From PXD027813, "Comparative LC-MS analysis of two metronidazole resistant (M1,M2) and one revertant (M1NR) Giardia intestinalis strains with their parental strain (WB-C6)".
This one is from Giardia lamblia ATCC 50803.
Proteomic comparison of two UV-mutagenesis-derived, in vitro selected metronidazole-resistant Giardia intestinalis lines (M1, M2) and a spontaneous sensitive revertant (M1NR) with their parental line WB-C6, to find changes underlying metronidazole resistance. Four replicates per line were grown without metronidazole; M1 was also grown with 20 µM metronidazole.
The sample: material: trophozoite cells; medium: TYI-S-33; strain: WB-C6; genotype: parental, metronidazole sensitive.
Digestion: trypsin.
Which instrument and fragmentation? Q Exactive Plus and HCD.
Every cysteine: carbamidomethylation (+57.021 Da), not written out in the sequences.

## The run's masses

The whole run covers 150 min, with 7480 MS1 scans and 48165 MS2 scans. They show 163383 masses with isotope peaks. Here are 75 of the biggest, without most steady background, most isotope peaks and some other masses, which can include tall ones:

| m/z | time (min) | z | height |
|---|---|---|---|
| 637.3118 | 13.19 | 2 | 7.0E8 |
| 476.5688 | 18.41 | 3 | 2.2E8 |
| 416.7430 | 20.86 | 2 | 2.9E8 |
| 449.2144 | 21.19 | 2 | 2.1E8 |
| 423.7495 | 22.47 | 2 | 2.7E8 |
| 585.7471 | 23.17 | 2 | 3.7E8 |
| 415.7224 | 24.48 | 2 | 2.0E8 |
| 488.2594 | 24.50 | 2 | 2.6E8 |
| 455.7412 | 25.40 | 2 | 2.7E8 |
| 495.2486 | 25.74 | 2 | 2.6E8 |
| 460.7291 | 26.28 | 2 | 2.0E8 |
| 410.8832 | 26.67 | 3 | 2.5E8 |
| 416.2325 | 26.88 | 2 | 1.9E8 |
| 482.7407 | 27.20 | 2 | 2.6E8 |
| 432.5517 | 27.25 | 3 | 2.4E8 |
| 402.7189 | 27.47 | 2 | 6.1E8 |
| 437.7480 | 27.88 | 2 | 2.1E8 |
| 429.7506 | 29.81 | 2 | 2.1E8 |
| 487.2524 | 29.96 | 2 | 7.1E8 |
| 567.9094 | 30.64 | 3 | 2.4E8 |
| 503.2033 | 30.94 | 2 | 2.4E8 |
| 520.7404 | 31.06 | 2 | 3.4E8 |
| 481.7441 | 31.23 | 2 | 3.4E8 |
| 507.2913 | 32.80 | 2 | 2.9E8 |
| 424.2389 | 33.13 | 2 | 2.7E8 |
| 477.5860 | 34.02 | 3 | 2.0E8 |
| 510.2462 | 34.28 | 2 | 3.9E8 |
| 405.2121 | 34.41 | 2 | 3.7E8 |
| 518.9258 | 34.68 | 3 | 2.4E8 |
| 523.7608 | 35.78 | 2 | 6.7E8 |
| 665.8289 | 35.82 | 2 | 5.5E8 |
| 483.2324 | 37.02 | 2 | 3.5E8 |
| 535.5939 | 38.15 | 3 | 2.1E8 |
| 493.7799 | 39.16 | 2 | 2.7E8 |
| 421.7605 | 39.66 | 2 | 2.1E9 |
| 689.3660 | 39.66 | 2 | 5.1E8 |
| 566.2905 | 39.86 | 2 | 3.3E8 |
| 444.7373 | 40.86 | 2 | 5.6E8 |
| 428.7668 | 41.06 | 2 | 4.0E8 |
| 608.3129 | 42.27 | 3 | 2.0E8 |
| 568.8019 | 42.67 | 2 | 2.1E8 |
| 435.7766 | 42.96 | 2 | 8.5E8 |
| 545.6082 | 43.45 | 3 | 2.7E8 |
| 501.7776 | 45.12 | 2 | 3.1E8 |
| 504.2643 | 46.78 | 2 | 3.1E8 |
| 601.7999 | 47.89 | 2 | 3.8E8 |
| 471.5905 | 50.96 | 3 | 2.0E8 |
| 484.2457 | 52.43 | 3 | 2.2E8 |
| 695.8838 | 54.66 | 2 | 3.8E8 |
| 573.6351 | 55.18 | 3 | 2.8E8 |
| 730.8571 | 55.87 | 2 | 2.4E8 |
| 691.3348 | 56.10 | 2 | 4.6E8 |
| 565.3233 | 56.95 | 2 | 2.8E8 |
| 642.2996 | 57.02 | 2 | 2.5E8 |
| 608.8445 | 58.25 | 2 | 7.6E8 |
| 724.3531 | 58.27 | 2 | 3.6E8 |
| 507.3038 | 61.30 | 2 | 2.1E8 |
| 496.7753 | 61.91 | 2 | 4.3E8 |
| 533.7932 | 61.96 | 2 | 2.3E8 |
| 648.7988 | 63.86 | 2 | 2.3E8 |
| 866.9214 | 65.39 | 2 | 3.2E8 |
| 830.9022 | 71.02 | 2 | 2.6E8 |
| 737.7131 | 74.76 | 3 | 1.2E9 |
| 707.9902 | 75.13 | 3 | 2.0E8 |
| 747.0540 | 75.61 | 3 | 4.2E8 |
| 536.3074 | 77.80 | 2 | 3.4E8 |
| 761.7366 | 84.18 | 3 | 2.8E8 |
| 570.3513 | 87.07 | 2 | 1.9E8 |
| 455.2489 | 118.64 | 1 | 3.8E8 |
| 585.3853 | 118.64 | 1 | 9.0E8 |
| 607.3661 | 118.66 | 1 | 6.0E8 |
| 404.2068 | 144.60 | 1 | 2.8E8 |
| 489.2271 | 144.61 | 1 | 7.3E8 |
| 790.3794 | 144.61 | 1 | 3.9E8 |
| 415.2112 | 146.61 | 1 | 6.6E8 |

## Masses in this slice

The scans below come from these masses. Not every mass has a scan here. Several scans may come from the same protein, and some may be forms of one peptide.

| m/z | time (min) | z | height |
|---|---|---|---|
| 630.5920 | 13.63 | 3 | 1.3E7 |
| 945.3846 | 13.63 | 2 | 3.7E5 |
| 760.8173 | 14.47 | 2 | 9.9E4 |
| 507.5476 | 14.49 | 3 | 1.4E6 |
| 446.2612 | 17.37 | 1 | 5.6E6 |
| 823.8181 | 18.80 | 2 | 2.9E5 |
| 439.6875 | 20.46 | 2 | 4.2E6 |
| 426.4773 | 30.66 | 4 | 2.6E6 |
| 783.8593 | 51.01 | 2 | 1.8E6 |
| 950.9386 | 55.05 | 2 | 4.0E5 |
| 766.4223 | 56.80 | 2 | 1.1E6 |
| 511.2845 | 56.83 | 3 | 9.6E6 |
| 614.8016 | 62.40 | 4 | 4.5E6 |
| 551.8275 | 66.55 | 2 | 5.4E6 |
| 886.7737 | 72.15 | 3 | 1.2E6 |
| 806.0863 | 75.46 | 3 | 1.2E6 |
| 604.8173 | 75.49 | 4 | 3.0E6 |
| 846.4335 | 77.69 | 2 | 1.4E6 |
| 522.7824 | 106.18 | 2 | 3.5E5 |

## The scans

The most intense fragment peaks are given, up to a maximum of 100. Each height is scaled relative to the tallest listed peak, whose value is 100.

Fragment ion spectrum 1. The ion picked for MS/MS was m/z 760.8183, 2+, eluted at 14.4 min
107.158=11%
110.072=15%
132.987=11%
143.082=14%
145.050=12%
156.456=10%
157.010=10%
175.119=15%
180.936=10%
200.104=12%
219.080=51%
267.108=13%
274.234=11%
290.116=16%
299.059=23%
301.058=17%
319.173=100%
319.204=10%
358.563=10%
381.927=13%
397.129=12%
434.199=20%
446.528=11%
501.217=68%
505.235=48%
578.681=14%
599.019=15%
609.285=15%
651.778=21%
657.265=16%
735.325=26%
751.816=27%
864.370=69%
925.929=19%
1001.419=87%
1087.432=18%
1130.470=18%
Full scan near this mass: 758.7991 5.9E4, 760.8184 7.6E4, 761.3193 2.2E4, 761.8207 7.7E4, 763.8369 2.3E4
Putative peptide: SMATEHETEAN[Deamidated]GSR
Confidence: 99%
Protein: 20S proteasome alpha subunit 2 (GL50803_0011434, A8BBZ5)
Peak labels: Imm-H (110.072); y1 (175.119); b2 (219.080); internal EH (267.108); b3 (290.116); y3 (319.173); y4 (434.199); y9^2 (501.217); y5 (505.235); y12^2 (651.778); b6 (657.265); y7 (735.325); precursor-H2O^2 (751.816); y8 (864.370); y9 (1001.419); b10 (1087.432); y10 (1130.470)

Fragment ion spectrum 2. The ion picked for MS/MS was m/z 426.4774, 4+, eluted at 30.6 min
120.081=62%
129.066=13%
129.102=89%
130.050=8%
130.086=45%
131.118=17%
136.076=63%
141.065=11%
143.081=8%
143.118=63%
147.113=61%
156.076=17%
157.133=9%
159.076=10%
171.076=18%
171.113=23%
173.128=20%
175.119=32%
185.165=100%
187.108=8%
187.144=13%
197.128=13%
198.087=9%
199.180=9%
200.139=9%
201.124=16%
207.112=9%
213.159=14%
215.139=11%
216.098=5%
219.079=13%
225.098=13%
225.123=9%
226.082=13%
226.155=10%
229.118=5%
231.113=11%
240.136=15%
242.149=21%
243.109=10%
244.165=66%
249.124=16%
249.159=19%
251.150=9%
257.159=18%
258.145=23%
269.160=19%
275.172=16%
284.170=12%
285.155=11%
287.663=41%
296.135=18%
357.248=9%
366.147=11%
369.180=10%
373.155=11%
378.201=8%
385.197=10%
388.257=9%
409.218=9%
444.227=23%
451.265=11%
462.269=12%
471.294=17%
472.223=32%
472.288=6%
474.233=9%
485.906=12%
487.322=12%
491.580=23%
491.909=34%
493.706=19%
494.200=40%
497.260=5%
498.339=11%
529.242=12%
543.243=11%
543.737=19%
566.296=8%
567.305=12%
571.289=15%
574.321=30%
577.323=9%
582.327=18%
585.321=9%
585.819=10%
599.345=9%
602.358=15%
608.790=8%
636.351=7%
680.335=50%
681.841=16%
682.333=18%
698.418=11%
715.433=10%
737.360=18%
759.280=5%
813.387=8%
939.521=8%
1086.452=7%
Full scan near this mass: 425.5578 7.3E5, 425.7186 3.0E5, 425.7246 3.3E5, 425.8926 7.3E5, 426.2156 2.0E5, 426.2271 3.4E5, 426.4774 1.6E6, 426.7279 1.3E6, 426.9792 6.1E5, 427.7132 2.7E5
Putative peptide: VIQNDGHSHLDVIQK
Confidence: 99%
Protein: Uncharacterized protein (GL50803_0092760, A8B5U0)
Peak labels: y1-H2O (129.102); y1-NH3 (130.086); y1 (147.113); a2 (185.165); b2 (213.159); y4^2 (244.165); y2-H2O (257.159); y2-NH3 (258.145); y2 (275.172); y3 (388.257); y4 (487.322); y10^2 (567.305); y5-NH3 (585.321); y5 (602.358); b11^2 (608.790); y12^2 (681.841); y6 (715.433); y13-NH3^2 (737.360); y8 (939.521)

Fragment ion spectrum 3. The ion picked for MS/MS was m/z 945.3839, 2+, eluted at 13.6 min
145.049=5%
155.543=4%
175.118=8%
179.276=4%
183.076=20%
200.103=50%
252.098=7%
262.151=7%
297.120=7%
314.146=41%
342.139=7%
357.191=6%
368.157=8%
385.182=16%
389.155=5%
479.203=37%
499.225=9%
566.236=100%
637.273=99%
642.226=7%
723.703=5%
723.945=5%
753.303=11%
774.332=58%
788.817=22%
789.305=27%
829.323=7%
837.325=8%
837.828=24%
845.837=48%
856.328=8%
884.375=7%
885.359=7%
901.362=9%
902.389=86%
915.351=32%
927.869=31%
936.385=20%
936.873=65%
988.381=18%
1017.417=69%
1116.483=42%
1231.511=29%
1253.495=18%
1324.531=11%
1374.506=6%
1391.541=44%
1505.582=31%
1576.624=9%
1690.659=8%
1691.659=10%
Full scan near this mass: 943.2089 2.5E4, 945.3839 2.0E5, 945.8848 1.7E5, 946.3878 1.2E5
Putative peptide: AQNANCDVDQHASGCSR
Confidence: 99%
Protein: Uncharacterized protein (GL50803_0092760, A8B5U0)
Peak labels: y1 (175.118); b2-NH3 (183.076); b2 (200.103); y2 (262.151); b3-NH3 (297.120); b3 (314.146); b4-NH3 (368.157); b4 (385.182); y4 (479.203); b5 (499.225); y5 (566.236); y6 (637.273); b6-NH3 (642.226); y13^2 (753.303); y7 (774.332); y14^2 (788.817); y15-NH3^2 (837.325); y15^2 (845.837); b8-NH3 (856.328); y8-H2O (884.375); y8-NH3 (885.359); y8 (902.389); precursor-H2O^2 (936.385); precursor-NH3^2 (936.873); b9 (988.381); y9 (1017.417); y10 (1116.483); y11 (1231.511); b11 (1253.495); b12 (1324.531); y12-NH3 (1374.506); y12 (1391.541); y13 (1505.582); y14 (1576.624); y15 (1690.659); y15 iso1 (1691.659)

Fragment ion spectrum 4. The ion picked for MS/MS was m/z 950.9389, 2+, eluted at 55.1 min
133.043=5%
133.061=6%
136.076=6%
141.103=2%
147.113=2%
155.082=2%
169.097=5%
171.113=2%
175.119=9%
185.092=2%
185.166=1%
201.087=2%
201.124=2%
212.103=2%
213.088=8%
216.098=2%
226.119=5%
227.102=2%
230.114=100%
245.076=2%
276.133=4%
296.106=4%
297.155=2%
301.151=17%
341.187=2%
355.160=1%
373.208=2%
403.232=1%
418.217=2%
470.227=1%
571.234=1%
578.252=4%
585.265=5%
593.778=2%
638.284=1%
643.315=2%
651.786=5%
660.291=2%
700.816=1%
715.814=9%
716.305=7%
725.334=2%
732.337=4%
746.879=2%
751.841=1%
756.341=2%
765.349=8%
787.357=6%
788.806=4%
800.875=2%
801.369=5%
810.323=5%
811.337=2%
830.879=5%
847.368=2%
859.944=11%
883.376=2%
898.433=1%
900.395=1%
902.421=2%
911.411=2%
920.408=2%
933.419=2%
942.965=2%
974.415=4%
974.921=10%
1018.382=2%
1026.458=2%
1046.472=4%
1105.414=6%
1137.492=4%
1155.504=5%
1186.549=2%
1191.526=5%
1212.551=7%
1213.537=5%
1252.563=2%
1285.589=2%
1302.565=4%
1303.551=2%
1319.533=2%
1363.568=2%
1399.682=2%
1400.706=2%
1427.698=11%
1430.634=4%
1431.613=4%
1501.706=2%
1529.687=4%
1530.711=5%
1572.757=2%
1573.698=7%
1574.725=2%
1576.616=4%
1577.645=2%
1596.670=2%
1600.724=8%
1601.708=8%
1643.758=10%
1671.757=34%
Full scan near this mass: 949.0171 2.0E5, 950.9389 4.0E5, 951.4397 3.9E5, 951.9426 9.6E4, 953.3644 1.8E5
Putative peptide: EDPSRPESQEFQVAAPN
Confidence: 99%
Protein: Uncharacterized protein (GL50803_0092760, A8B5U0)
Peak labels: y1 (133.061); internal AP-CO (141.103); internal AP (169.097); internal VA (171.113); internal PS (185.092); y2-H2O (212.103); y2-NH3 (213.088); internal SQ (216.098); internal PE (227.102); y2 (230.114); b2 (245.076); internal FQ (276.133); y3 (301.151); y4-NH3 (355.160); internal PESQE (571.234); b10^2 (578.252); b5 (585.265); b11^2 (651.786); b12^2 (715.814); b13-H2O^2 (756.341); b13^2 (765.349); b14^2 (800.875); b9 (1026.458); b10-H2O (1137.492); b10 (1155.504); b11 (1302.565); b12 (1430.634); b13 (1529.687); b14 (1600.724); b15 (1671.757)

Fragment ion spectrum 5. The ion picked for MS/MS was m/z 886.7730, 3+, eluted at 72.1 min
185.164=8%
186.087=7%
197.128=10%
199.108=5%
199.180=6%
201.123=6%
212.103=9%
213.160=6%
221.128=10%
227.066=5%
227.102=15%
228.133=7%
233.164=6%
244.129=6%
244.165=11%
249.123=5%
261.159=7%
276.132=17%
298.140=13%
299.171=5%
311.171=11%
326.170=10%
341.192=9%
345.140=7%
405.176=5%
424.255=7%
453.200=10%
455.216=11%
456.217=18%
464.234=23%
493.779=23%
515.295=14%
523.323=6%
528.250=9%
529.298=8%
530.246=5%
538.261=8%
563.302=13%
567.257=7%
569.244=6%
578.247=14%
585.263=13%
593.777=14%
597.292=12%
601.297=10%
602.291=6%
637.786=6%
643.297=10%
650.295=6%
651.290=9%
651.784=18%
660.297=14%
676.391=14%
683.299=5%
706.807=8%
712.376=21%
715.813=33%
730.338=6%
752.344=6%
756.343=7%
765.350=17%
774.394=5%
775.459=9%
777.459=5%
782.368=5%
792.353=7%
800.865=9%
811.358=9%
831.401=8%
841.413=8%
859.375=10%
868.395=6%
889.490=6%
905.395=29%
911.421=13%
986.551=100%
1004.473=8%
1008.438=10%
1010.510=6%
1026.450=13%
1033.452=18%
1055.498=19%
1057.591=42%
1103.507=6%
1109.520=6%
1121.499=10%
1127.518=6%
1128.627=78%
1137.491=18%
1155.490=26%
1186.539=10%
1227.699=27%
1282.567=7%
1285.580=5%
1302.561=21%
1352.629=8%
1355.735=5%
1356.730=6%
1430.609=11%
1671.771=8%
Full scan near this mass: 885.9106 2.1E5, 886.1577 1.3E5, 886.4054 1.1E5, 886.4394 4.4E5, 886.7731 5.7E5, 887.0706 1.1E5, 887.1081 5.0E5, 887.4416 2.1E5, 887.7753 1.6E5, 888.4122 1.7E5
Putative peptide: EDPSRPESQEFQVAAPNVLVSTEK isolated at M+1
Confidence: 99%
Protein: Uncharacterized protein (GL50803_0092760, A8B5U0)
Peak labels: internal VL-CO (185.164); internal PE-CO (199.108); internal PN (212.103); internal VL (213.160); b2-H2O (227.066); internal PE (227.102); internal QV (228.133); internal FQ (276.132); internal QVA (299.171); internal PNV (311.171); internal PSR (341.192); internal ESQ (345.140); internal QEF (405.176); internal PNVL (424.255); internal DPSR (456.217); y4 (464.234); y9^2 (493.779); internal PNVLV (523.323); y10^2 (529.298); y5 (563.302); b5-H2O (567.257); b10-H2O^2 (569.244); b10^2 (578.247); b5 (585.263); b11^2 (651.784); y6 (676.391); b12-H2O^2 (706.807); b12^2 (715.813); b13-H2O^2 (756.343); b13^2 (765.350); y7 (775.459); b14-NH3^2 (792.353); b14^2 (800.865); b7 (811.358); y8 (889.490); y9 (986.551); b9-H2O (1008.438); b9 (1026.450); y10 (1057.591); y11 (1128.627); b10-H2O (1137.491); b10 (1155.490); y12 (1227.699); b11 (1302.561); b12 (1430.609); b15 (1671.771)

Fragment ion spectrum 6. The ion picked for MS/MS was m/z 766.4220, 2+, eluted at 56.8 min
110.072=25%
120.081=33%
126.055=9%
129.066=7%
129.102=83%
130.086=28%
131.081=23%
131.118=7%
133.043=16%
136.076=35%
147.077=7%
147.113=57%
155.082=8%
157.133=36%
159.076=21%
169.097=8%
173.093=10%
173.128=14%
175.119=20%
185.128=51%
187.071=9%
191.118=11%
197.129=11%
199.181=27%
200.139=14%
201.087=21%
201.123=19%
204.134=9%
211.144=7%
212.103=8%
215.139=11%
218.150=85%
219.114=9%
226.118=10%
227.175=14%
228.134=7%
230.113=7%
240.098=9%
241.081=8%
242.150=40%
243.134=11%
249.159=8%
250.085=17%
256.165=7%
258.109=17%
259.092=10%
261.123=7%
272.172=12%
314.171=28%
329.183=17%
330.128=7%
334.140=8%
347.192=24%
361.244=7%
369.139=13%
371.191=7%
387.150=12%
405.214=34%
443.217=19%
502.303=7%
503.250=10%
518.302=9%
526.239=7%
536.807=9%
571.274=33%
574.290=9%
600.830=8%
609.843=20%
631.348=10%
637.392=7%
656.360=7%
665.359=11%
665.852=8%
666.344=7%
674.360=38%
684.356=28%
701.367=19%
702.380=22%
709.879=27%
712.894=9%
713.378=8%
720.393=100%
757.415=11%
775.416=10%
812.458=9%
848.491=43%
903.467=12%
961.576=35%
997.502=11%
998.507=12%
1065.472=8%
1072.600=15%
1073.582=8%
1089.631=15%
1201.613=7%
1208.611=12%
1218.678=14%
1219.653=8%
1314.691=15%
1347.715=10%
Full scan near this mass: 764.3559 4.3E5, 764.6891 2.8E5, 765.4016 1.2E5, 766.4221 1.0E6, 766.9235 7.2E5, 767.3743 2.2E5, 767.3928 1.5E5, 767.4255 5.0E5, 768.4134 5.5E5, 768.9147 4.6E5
Putative peptide: LAEEQLKPYLEAK
Confidence: 99%
Protein: Uncharacterized protein (GL50803_0092760, A8B5U0)
Peak labels: y1-H2O (129.102); y1-NH3 (130.086); Imm-Y (136.076); y1 (147.113); a2 (157.133); internal AE-CO (173.093); b2 (185.128); y2-H2O (200.139); internal AE (201.087); y2-NH3 (201.123); internal LE-CO (215.139); y2 (218.150); internal EQ-CO (230.113); internal EQ-H2O (240.098); internal EE-H2O (241.081); internal QL (242.150); internal LE (243.134); internal EQ (258.109); internal EE (259.092); internal PY (261.123); b3 (314.171); y3-H2O (329.183); internal AEE (330.128); y3 (347.192); internal EEQ-H2O (369.139); internal EQL (371.191); internal EEQ (387.150); b4 (443.217); internal LKPY (502.303); internal PYLE (503.250); y9-NH3^2 (536.807); b5 (571.274); internal PYLEA (574.290); y10-H2O^2 (600.830); y10^2 (609.843); a6 (656.360); y11-H2O^2 (665.359); y11-NH3^2 (665.852); b6-H2O (666.344); y11^2 (674.360); b6 (684.356); y12-NH3^2 (701.367); y6-H2O (702.380); y12^2 (709.879); y6 (720.393); precursor-H2O^2 (757.415); b7 (812.458); y7 (848.491); y8 (961.576); y9-NH3 (1072.600); y9 (1089.631); y10 (1218.678); b11 (1314.691); y11 (1347.715)

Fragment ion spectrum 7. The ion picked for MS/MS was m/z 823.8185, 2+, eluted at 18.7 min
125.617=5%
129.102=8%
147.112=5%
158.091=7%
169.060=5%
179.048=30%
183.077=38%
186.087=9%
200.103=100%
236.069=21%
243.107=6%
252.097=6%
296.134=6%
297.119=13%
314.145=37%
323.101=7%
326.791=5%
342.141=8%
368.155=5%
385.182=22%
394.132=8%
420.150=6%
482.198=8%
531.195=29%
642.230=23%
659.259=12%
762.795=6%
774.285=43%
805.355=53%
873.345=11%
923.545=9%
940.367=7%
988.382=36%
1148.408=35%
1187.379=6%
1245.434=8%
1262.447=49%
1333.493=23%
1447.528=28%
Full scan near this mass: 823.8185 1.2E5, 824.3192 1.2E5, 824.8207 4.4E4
Relative to scan 3, this peptide measures about 243.13 Da lighter. Recurring here: that scan's b2, b3, b4 and b9. Moved by the same mass: that scan's y4 to 236.069 (y2 here), y5 to 323.101 (y3 here), y7 to 531.195 (y5 here), y12 to 1148.408 (y10 here), y13 to 1262.447 (y11 here).
Putative peptide: AQNANCDVDQHASGC
Confidence: 99%
Protein: Uncharacterized protein (GL50803_0092760, A8B5U0)
Peak labels: internal NA-CO (158.091); y1 (179.048); b2-NH3 (183.077); internal NA (186.087); b2 (200.103); y2 (236.069); internal QN (243.107); b3-H2O (296.134); b3-NH3 (297.119); b3 (314.145); y3 (323.101); b4-NH3 (368.155); b4 (385.182); b5-NH3 (482.198); y5 (531.195); b6-NH3 (642.230); b6 (659.259); b7 (774.285); b8 (873.345); b9 (988.382); y10 (1148.408); y11-NH3 (1245.434); y11 (1262.447); y12 (1333.493); y13 (1447.528)

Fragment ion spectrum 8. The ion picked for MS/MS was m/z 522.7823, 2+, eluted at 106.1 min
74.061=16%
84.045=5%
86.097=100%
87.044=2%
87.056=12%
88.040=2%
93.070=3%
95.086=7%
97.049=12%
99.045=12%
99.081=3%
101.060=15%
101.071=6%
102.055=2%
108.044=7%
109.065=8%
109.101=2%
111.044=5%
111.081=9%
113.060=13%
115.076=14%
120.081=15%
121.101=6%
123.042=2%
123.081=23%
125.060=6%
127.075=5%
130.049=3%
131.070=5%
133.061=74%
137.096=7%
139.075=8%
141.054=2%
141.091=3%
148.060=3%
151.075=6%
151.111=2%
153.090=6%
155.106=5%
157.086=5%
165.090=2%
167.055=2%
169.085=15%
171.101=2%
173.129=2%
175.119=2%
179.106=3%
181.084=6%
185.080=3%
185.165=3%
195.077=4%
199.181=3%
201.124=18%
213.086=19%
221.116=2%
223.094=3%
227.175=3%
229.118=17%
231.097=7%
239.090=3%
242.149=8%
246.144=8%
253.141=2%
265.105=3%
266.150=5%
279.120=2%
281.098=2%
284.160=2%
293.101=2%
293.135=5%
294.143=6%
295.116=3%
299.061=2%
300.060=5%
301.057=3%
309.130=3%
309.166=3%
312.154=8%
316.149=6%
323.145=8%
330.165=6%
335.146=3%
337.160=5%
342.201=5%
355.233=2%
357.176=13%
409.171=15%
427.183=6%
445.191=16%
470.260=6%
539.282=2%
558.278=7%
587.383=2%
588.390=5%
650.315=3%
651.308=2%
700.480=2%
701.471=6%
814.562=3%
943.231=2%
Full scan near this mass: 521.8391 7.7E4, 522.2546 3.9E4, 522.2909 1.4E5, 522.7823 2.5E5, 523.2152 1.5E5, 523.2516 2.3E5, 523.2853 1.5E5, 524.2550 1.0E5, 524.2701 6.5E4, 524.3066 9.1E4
Putative peptide: unknown

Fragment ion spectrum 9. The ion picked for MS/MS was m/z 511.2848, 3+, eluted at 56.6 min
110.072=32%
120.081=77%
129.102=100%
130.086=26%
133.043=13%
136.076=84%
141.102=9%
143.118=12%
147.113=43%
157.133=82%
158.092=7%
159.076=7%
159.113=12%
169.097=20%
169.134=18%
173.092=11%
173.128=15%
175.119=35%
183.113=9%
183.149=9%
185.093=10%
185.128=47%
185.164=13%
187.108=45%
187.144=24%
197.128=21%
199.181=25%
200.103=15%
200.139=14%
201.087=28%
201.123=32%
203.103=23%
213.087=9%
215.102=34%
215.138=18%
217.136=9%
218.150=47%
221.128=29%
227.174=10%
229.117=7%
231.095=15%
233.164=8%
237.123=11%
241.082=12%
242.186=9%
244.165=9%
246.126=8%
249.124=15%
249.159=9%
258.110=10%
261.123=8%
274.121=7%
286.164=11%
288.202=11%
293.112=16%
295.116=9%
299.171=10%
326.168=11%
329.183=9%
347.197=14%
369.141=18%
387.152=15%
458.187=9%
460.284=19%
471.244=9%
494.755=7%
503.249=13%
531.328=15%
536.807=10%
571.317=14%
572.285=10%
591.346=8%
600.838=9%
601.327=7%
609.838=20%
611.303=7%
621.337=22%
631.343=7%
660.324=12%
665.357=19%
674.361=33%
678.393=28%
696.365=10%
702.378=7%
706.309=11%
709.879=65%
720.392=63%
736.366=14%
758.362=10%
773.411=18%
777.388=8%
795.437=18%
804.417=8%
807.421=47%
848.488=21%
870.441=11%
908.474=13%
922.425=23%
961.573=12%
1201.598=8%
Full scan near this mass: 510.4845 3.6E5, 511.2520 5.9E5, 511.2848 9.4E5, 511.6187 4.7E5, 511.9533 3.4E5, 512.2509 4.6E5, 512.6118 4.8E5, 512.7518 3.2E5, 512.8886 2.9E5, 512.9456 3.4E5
The same neutral mass as scan 6, at another charge and at about the same time. Recurring here: scan 6's y1, y2, y6, y7, y8, y10^2, y11^2 and y12^2.
Putative peptide: LAEEQLKPYLEAK
Confidence: 99%
Protein: Uncharacterized protein (GL50803_0092760, A8B5U0)
Peak labels: y1-H2O (129.102); y1-NH3 (130.086); Imm-Y (136.076); y1 (147.113); a2 (157.133); b2 (185.128); y2-H2O (200.139); y2-NH3 (201.123); y2 (218.150); y3-H2O (329.183); internal EEQ-H2O (369.141); internal EEQ (387.152); internal AEEQ (458.187); internal PYLE (503.249); y9-NH3^2 (536.807); y10-H2O^2 (600.838); y10-NH3^2 (601.327); y10^2 (609.838); y11-H2O^2 (665.357); y11^2 (674.361); y6-H2O (702.378); y12^2 (709.879); y6 (720.392); y7 (848.488); y8 (961.573)

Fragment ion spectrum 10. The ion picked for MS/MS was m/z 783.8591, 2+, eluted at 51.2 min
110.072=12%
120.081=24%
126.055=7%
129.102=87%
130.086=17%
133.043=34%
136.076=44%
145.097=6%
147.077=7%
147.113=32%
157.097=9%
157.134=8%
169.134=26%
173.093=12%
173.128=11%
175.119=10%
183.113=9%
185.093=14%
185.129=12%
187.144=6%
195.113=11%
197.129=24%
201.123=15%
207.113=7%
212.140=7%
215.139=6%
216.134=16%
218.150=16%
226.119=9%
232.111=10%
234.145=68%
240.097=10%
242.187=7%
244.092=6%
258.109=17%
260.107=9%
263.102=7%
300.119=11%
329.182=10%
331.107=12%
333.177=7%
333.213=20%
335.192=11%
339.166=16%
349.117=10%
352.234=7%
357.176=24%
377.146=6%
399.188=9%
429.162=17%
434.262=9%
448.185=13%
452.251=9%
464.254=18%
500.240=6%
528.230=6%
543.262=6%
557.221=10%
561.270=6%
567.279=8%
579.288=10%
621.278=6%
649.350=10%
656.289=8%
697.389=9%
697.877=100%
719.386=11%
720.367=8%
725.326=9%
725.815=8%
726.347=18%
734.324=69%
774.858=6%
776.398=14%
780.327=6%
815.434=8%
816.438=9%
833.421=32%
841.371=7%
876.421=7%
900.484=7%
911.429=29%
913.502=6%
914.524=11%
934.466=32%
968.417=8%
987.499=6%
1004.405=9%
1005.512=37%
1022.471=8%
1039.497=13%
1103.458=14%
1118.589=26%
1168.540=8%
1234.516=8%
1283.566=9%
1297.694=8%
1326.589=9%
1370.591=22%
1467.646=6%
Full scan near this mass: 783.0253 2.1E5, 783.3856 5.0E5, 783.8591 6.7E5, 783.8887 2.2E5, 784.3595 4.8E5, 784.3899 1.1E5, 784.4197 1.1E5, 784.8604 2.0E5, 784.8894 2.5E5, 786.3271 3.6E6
Putative peptide: VPSDEQGQFDMVSK
Confidence: 99%
Protein: Uncharacterized protein (GL50803_0092760, A8B5U0)
Peak labels: Imm-F (120.081); y1-H2O (129.102); y1-NH3 (130.086); y1 (147.113); a2 (169.134); b2 (197.129); y2-H2O (216.134); y2 (234.145); internal PSD (300.119); y3 (333.213); b4 (399.188); internal PSDE (429.162); internal GQFD (448.185); y4 (464.254); b5 (528.230); internal PSDEQ (557.221); y5-H2O (561.270); b6 (656.289); y13-H2O^2 (725.326); y13-NH3^2 (725.815); y6 (726.347); y13^2 (734.324); precursor-H2O^2 (774.858); b8 (841.371); y8 (911.429); y9-NH3 (1022.471); y9 (1039.497); b10 (1103.458); y10 (1168.540); b11 (1234.516); y11 (1283.566); y12 (1370.591); y13 (1467.646)

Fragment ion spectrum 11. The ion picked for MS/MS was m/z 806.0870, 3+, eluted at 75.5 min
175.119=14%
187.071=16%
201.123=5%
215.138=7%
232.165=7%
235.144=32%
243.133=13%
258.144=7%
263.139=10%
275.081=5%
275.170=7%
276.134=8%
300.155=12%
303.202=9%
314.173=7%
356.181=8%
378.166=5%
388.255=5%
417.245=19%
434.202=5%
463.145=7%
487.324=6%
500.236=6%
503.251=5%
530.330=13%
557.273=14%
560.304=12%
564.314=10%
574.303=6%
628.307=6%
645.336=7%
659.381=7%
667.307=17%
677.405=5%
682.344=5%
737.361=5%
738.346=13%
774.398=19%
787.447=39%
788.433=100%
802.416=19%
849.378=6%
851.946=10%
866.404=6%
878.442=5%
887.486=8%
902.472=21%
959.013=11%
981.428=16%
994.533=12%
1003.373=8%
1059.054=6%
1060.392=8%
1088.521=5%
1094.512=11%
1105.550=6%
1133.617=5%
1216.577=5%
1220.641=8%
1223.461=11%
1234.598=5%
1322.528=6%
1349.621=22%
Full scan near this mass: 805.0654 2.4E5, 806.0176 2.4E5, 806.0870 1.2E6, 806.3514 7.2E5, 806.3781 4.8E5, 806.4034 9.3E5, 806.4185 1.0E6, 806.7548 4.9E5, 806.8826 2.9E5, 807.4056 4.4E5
Against scan 2, this peptide measures about 713.36 Da heavier. The peaks in common include scan 2's y2, y3 and y4.
Putative peptide: GELEALTVIQNDGHSHLDVIQK
Confidence: 99%
Protein: Uncharacterized protein (GL50803_0092760, A8B5U0)
Peak labels: b2 (187.071); y2-NH3 (258.144); y2 (275.170); b3 (300.155); internal LEA (314.173); y3 (388.255); y4 (487.324); b5 (500.236); y13-NH3^2 (737.361); y14^2 (802.416); y15^2 (851.946); y16^2 (902.472); y17^2 (959.013); y18^2 (994.533); y19^2 (1059.054)

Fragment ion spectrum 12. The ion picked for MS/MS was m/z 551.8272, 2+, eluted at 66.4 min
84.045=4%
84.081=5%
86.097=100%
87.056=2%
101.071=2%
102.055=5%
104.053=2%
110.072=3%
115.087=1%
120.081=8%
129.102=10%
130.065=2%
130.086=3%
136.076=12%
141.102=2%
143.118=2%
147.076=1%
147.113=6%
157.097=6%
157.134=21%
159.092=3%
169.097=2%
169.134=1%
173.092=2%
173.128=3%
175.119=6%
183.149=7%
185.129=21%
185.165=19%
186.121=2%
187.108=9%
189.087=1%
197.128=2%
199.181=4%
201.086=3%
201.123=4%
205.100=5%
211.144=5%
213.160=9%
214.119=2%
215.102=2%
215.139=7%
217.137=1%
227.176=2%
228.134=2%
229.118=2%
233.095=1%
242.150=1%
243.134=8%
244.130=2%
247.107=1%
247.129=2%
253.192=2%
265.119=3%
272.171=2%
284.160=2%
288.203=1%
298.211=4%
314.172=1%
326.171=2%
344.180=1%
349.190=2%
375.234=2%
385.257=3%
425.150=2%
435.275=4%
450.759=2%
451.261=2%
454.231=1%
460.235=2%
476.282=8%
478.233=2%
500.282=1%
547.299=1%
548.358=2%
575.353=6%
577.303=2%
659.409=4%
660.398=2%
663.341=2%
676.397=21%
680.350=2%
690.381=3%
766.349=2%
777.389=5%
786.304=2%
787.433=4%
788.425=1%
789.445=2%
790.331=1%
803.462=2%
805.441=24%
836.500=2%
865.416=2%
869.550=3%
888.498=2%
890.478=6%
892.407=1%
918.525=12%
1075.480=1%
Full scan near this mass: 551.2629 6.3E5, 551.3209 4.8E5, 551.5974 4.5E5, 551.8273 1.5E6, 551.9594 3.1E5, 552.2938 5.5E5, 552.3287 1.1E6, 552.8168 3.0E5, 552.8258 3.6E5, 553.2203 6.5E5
Putative peptide: ALIETVTSLR
Confidence: 99%
Protein: Uncharacterized protein (GL50803_0092760, A8B5U0)
Peak labels: Imm-E-H2O (84.045); Imm-L/I (86.097); Imm-E (102.055); a2 (157.134); internal TV-CO (173.128); y1 (175.119); b2 (185.129); internal TS (189.087); internal LI-CO (199.181); internal TV (201.123); internal IE-CO (215.139); internal LI (227.176); internal IE (243.134); y2 (288.203); b3 (298.211); internal IET-H2O (326.171); internal IET (344.180); y3 (375.234); y8-H2O^2 (450.759); y8-H2O^2 iso1 (451.261); y4 (476.282); y5 (575.353); y6 (676.397); y7-H2O (787.433); y7 (805.441); y8 (918.525)
Likely co-fragmented peptide: SAGHNLEGVIVVEMAK (3+, m/z 551.96): y1 (147.113); y3 (349.190); y4 (478.233); y5 (577.303); b8 (766.349); b9 (865.416)

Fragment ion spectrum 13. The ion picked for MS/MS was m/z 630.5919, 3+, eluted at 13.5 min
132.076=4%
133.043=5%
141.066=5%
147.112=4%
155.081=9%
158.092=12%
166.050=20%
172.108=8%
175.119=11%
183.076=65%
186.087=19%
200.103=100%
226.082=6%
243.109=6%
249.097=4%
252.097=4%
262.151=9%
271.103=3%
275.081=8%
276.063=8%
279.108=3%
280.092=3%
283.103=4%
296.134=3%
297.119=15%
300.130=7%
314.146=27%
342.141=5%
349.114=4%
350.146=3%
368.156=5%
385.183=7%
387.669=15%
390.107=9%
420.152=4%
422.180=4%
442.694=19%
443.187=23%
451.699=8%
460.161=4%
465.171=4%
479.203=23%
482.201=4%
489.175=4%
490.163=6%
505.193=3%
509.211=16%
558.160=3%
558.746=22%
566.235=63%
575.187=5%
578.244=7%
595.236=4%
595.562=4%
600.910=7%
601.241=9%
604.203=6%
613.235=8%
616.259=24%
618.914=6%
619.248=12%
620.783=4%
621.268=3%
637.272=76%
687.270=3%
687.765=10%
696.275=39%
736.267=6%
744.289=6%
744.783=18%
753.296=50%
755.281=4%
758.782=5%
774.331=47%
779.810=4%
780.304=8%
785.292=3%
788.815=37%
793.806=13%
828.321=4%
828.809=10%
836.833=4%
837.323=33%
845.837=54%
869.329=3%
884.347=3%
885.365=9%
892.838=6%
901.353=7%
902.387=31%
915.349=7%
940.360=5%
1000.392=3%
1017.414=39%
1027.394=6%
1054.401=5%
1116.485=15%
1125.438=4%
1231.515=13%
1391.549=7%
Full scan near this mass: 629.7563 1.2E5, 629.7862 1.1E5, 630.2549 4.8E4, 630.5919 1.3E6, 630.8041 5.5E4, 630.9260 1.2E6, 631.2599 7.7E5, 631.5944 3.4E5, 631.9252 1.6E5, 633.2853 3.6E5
The same neutral mass as scan 3, in a different charge state and at about the same time. Shared peaks include that scan's y8, y9, y10, y11, y12, y13^2, y14^2 and y15^2.
Putative peptide: AQNANCDVDQHASGCSR
Confidence: 99%
Protein: Uncharacterized protein (GL50803_0092760, A8B5U0)
Peak labels: Imm-C(cam) (133.043); y1-NH3 (158.092); a2 (172.108); y1 (175.119); b2-NH3 (183.076); internal NA (186.087); b2 (200.103); internal QN (243.109); y2 (262.151); internal NC (275.081); internal CD (276.063); b3-H2O (296.134); b3-NH3 (297.119); internal NAN (300.130); b3 (314.146); b4-NH3 (368.156); b4 (385.183); y7^2 (387.669); internal NCD (390.107); y3 (422.180); y8-H2O^2 (442.694); y8-NH3^2 (443.187); y8^2 (451.699); internal NANC (460.161); y4 (479.203); b5-NH3 (482.201); internal NCDV (489.175); internal CDVD (490.163); y9^2 (509.211); y10^2 (558.746); y5 (566.235); y11^2 (616.259); y6 (637.272); y12-H2O^2 (687.270); y12-NH3^2 (687.765); y12^2 (696.275); y13-H2O^2 (744.289); y13-NH3^2 (744.783); y13^2 (753.296); y7 (774.331); y14-H2O^2 (779.810); y14-NH3^2 (780.304); y14^2 (788.815); y15-H2O^2 (836.833); y15-NH3^2 (837.323); y15^2 (845.837); y8-NH3 (885.365); y16-NH3^2 (901.353); y8 (902.387); y9-NH3 (1000.392); y9 (1017.414); y10 (1116.485); y11 (1231.515); y12 (1391.549)

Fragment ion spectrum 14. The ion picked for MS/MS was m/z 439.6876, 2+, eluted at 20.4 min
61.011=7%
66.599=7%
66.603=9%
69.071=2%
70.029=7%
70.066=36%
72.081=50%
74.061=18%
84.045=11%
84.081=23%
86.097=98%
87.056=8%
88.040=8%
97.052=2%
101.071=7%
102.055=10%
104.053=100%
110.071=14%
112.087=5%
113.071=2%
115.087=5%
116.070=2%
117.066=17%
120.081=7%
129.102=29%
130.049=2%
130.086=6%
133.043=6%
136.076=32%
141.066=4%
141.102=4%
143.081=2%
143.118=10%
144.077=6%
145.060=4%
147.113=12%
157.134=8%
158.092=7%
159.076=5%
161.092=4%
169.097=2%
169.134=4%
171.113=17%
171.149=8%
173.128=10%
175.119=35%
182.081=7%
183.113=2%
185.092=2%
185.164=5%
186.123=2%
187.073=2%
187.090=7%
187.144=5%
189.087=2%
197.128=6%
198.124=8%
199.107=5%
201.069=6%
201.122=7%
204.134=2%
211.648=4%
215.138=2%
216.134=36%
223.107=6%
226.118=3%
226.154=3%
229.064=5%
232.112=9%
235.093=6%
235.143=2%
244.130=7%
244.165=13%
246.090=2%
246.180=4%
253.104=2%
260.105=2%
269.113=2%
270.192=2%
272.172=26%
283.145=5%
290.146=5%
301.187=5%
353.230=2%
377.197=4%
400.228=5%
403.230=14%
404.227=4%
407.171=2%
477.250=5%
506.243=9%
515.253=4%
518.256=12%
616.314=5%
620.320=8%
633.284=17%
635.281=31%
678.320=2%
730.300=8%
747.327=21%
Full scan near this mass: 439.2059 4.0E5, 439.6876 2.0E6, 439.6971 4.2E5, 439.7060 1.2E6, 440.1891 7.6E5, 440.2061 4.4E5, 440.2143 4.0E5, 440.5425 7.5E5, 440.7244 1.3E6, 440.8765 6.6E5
Putative peptide: MNDDLDR
Confidence: 99%
Protein: Uncharacterized protein (GL50803_0092760, A8B5U0)
Peak labels: Imm-L/I (86.097); Imm-N (87.056); Imm-D (88.040); Imm-M (104.053); Imm-R-NH3 (112.087); y1-NH3 (158.092); y1 (175.119); b2-NH3 (229.064); b2 (246.090); y2 (290.146); y3 (403.230); y4 (518.256); y5 (633.284); y6-NH3 (730.300); y6 (747.327)

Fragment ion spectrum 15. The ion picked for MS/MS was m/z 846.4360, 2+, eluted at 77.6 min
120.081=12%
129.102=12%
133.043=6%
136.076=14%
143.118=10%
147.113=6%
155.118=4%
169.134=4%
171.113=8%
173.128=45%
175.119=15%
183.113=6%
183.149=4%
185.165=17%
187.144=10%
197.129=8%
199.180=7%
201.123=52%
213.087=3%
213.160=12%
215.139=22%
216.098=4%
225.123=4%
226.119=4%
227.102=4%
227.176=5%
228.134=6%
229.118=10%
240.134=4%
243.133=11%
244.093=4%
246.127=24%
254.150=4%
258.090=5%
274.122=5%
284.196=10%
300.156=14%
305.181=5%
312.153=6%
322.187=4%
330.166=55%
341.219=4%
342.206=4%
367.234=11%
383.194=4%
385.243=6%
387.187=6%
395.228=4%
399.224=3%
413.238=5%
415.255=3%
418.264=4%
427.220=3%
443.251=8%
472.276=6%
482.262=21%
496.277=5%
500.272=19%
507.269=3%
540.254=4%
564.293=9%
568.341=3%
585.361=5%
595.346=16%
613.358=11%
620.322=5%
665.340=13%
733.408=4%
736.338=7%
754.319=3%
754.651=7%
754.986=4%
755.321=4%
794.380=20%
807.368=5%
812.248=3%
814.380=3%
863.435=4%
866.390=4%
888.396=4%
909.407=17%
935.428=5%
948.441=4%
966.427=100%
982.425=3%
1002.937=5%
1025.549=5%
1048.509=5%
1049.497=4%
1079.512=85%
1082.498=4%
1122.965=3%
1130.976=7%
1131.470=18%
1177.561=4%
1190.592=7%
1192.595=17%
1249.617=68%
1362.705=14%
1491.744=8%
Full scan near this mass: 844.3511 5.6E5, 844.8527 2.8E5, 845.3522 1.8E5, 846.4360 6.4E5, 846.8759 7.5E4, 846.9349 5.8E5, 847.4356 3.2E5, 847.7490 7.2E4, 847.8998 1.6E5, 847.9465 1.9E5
Putative peptide: TVEIGIIGDETGGQFR
Confidence: 99%
Protein: 20S proteasome alpha subunit 2 (GL50803_0011434, A8BBZ5)
Peak labels: Imm-F (120.081); internal IG-CO (143.118); internal IG (171.113); a2 (173.128); y1 (175.119); b2-H2O (183.113); internal II-CO (199.180); b2 (201.123); internal EI-CO (215.139); internal TGG (216.098); internal EI-H2O (225.123); internal II (227.176); internal VE (229.118); internal EI (243.133); internal IGI (284.196); internal EIG (300.156); b3-H2O (312.153); y2 (322.187); b3 (330.166); internal GIIG (341.219); internal VEIG (399.224); internal EIGI (413.238); a4 (415.255); b4 (443.251); a5 (472.276); b5-H2O (482.262); b5 (500.272); y4 (507.269); y10^2 (540.254); y5 (564.293); a6 (585.361); b6-H2O (595.346); b6 (613.358); y6 (665.340); y7 (794.380); y8 (909.407); y9 (966.427); y10 (1079.512); y11 (1192.595); y12 (1249.617); y13 (1362.705); y14 (1491.744)

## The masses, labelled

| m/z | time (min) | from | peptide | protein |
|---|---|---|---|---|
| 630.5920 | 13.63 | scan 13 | AQNANCDVDQHASGCSR | Uncharacterized protein (A8B5U0) |
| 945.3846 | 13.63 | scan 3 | AQNANCDVDQHASGCSR | Uncharacterized protein (A8B5U0) |
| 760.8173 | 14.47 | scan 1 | SMATEHETEAN[Deamidated]GSR | 20S proteasome alpha subunit 2 (A8BBZ5) |
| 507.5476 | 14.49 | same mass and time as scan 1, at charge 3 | SMATEHETEAN[Deamidated]GSR | 20S proteasome alpha subunit 2 (A8BBZ5) |
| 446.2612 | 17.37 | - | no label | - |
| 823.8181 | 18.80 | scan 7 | AQNANCDVDQHASGC | Uncharacterized protein (A8B5U0) |
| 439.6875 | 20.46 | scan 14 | MNDDLDR | Uncharacterized protein (A8B5U0) |
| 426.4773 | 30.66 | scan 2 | VIQNDGHSHLDVIQK | Uncharacterized protein (A8B5U0) |
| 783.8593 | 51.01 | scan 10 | VPSDEQGQFDMVSK | Uncharacterized protein (A8B5U0) |
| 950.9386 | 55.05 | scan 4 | EDPSRPESQEFQVAAPN | Uncharacterized protein (A8B5U0) |
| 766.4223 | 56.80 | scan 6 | LAEEQLKPYLEAK | Uncharacterized protein (A8B5U0) |
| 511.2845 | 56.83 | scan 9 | LAEEQLKPYLEAK | Uncharacterized protein (A8B5U0) |
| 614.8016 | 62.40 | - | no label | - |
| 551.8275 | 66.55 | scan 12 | ALIETVTSLR | Uncharacterized protein (A8B5U0) |
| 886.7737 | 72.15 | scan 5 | EDPSRPESQEFQVAAPNVLVSTEK isolated at M+1 | Uncharacterized protein (A8B5U0) |
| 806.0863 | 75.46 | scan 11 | GELEALTVIQNDGHSHLDVIQK | Uncharacterized protein (A8B5U0) |
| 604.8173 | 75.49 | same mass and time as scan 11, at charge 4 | GELEALTVIQNDGHSHLDVIQK | Uncharacterized protein (A8B5U0) |
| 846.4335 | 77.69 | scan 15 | TVEIGIIGDETGGQFR | 20S proteasome alpha subunit 2 (A8BBZ5) |
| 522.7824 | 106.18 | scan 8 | no label | - |

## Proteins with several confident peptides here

- Scans 1 and 15: 2 peptides of 20S proteasome alpha subunit 2 (GL50803_0011434, A8BBZ5). These scans cover residues 140-153 and 220-235 of its 250 residues.
- Scans 2, 3, 4, 5, 6, 7, 9, 10, 11, 12, 13 and 14: 10 peptides of Uncharacterized protein (GL50803_0092760, A8B5U0). These scans cover residues 114-127, 283-306, 327-355, 379-395, 421-433 and 438-447 of its 487 residues.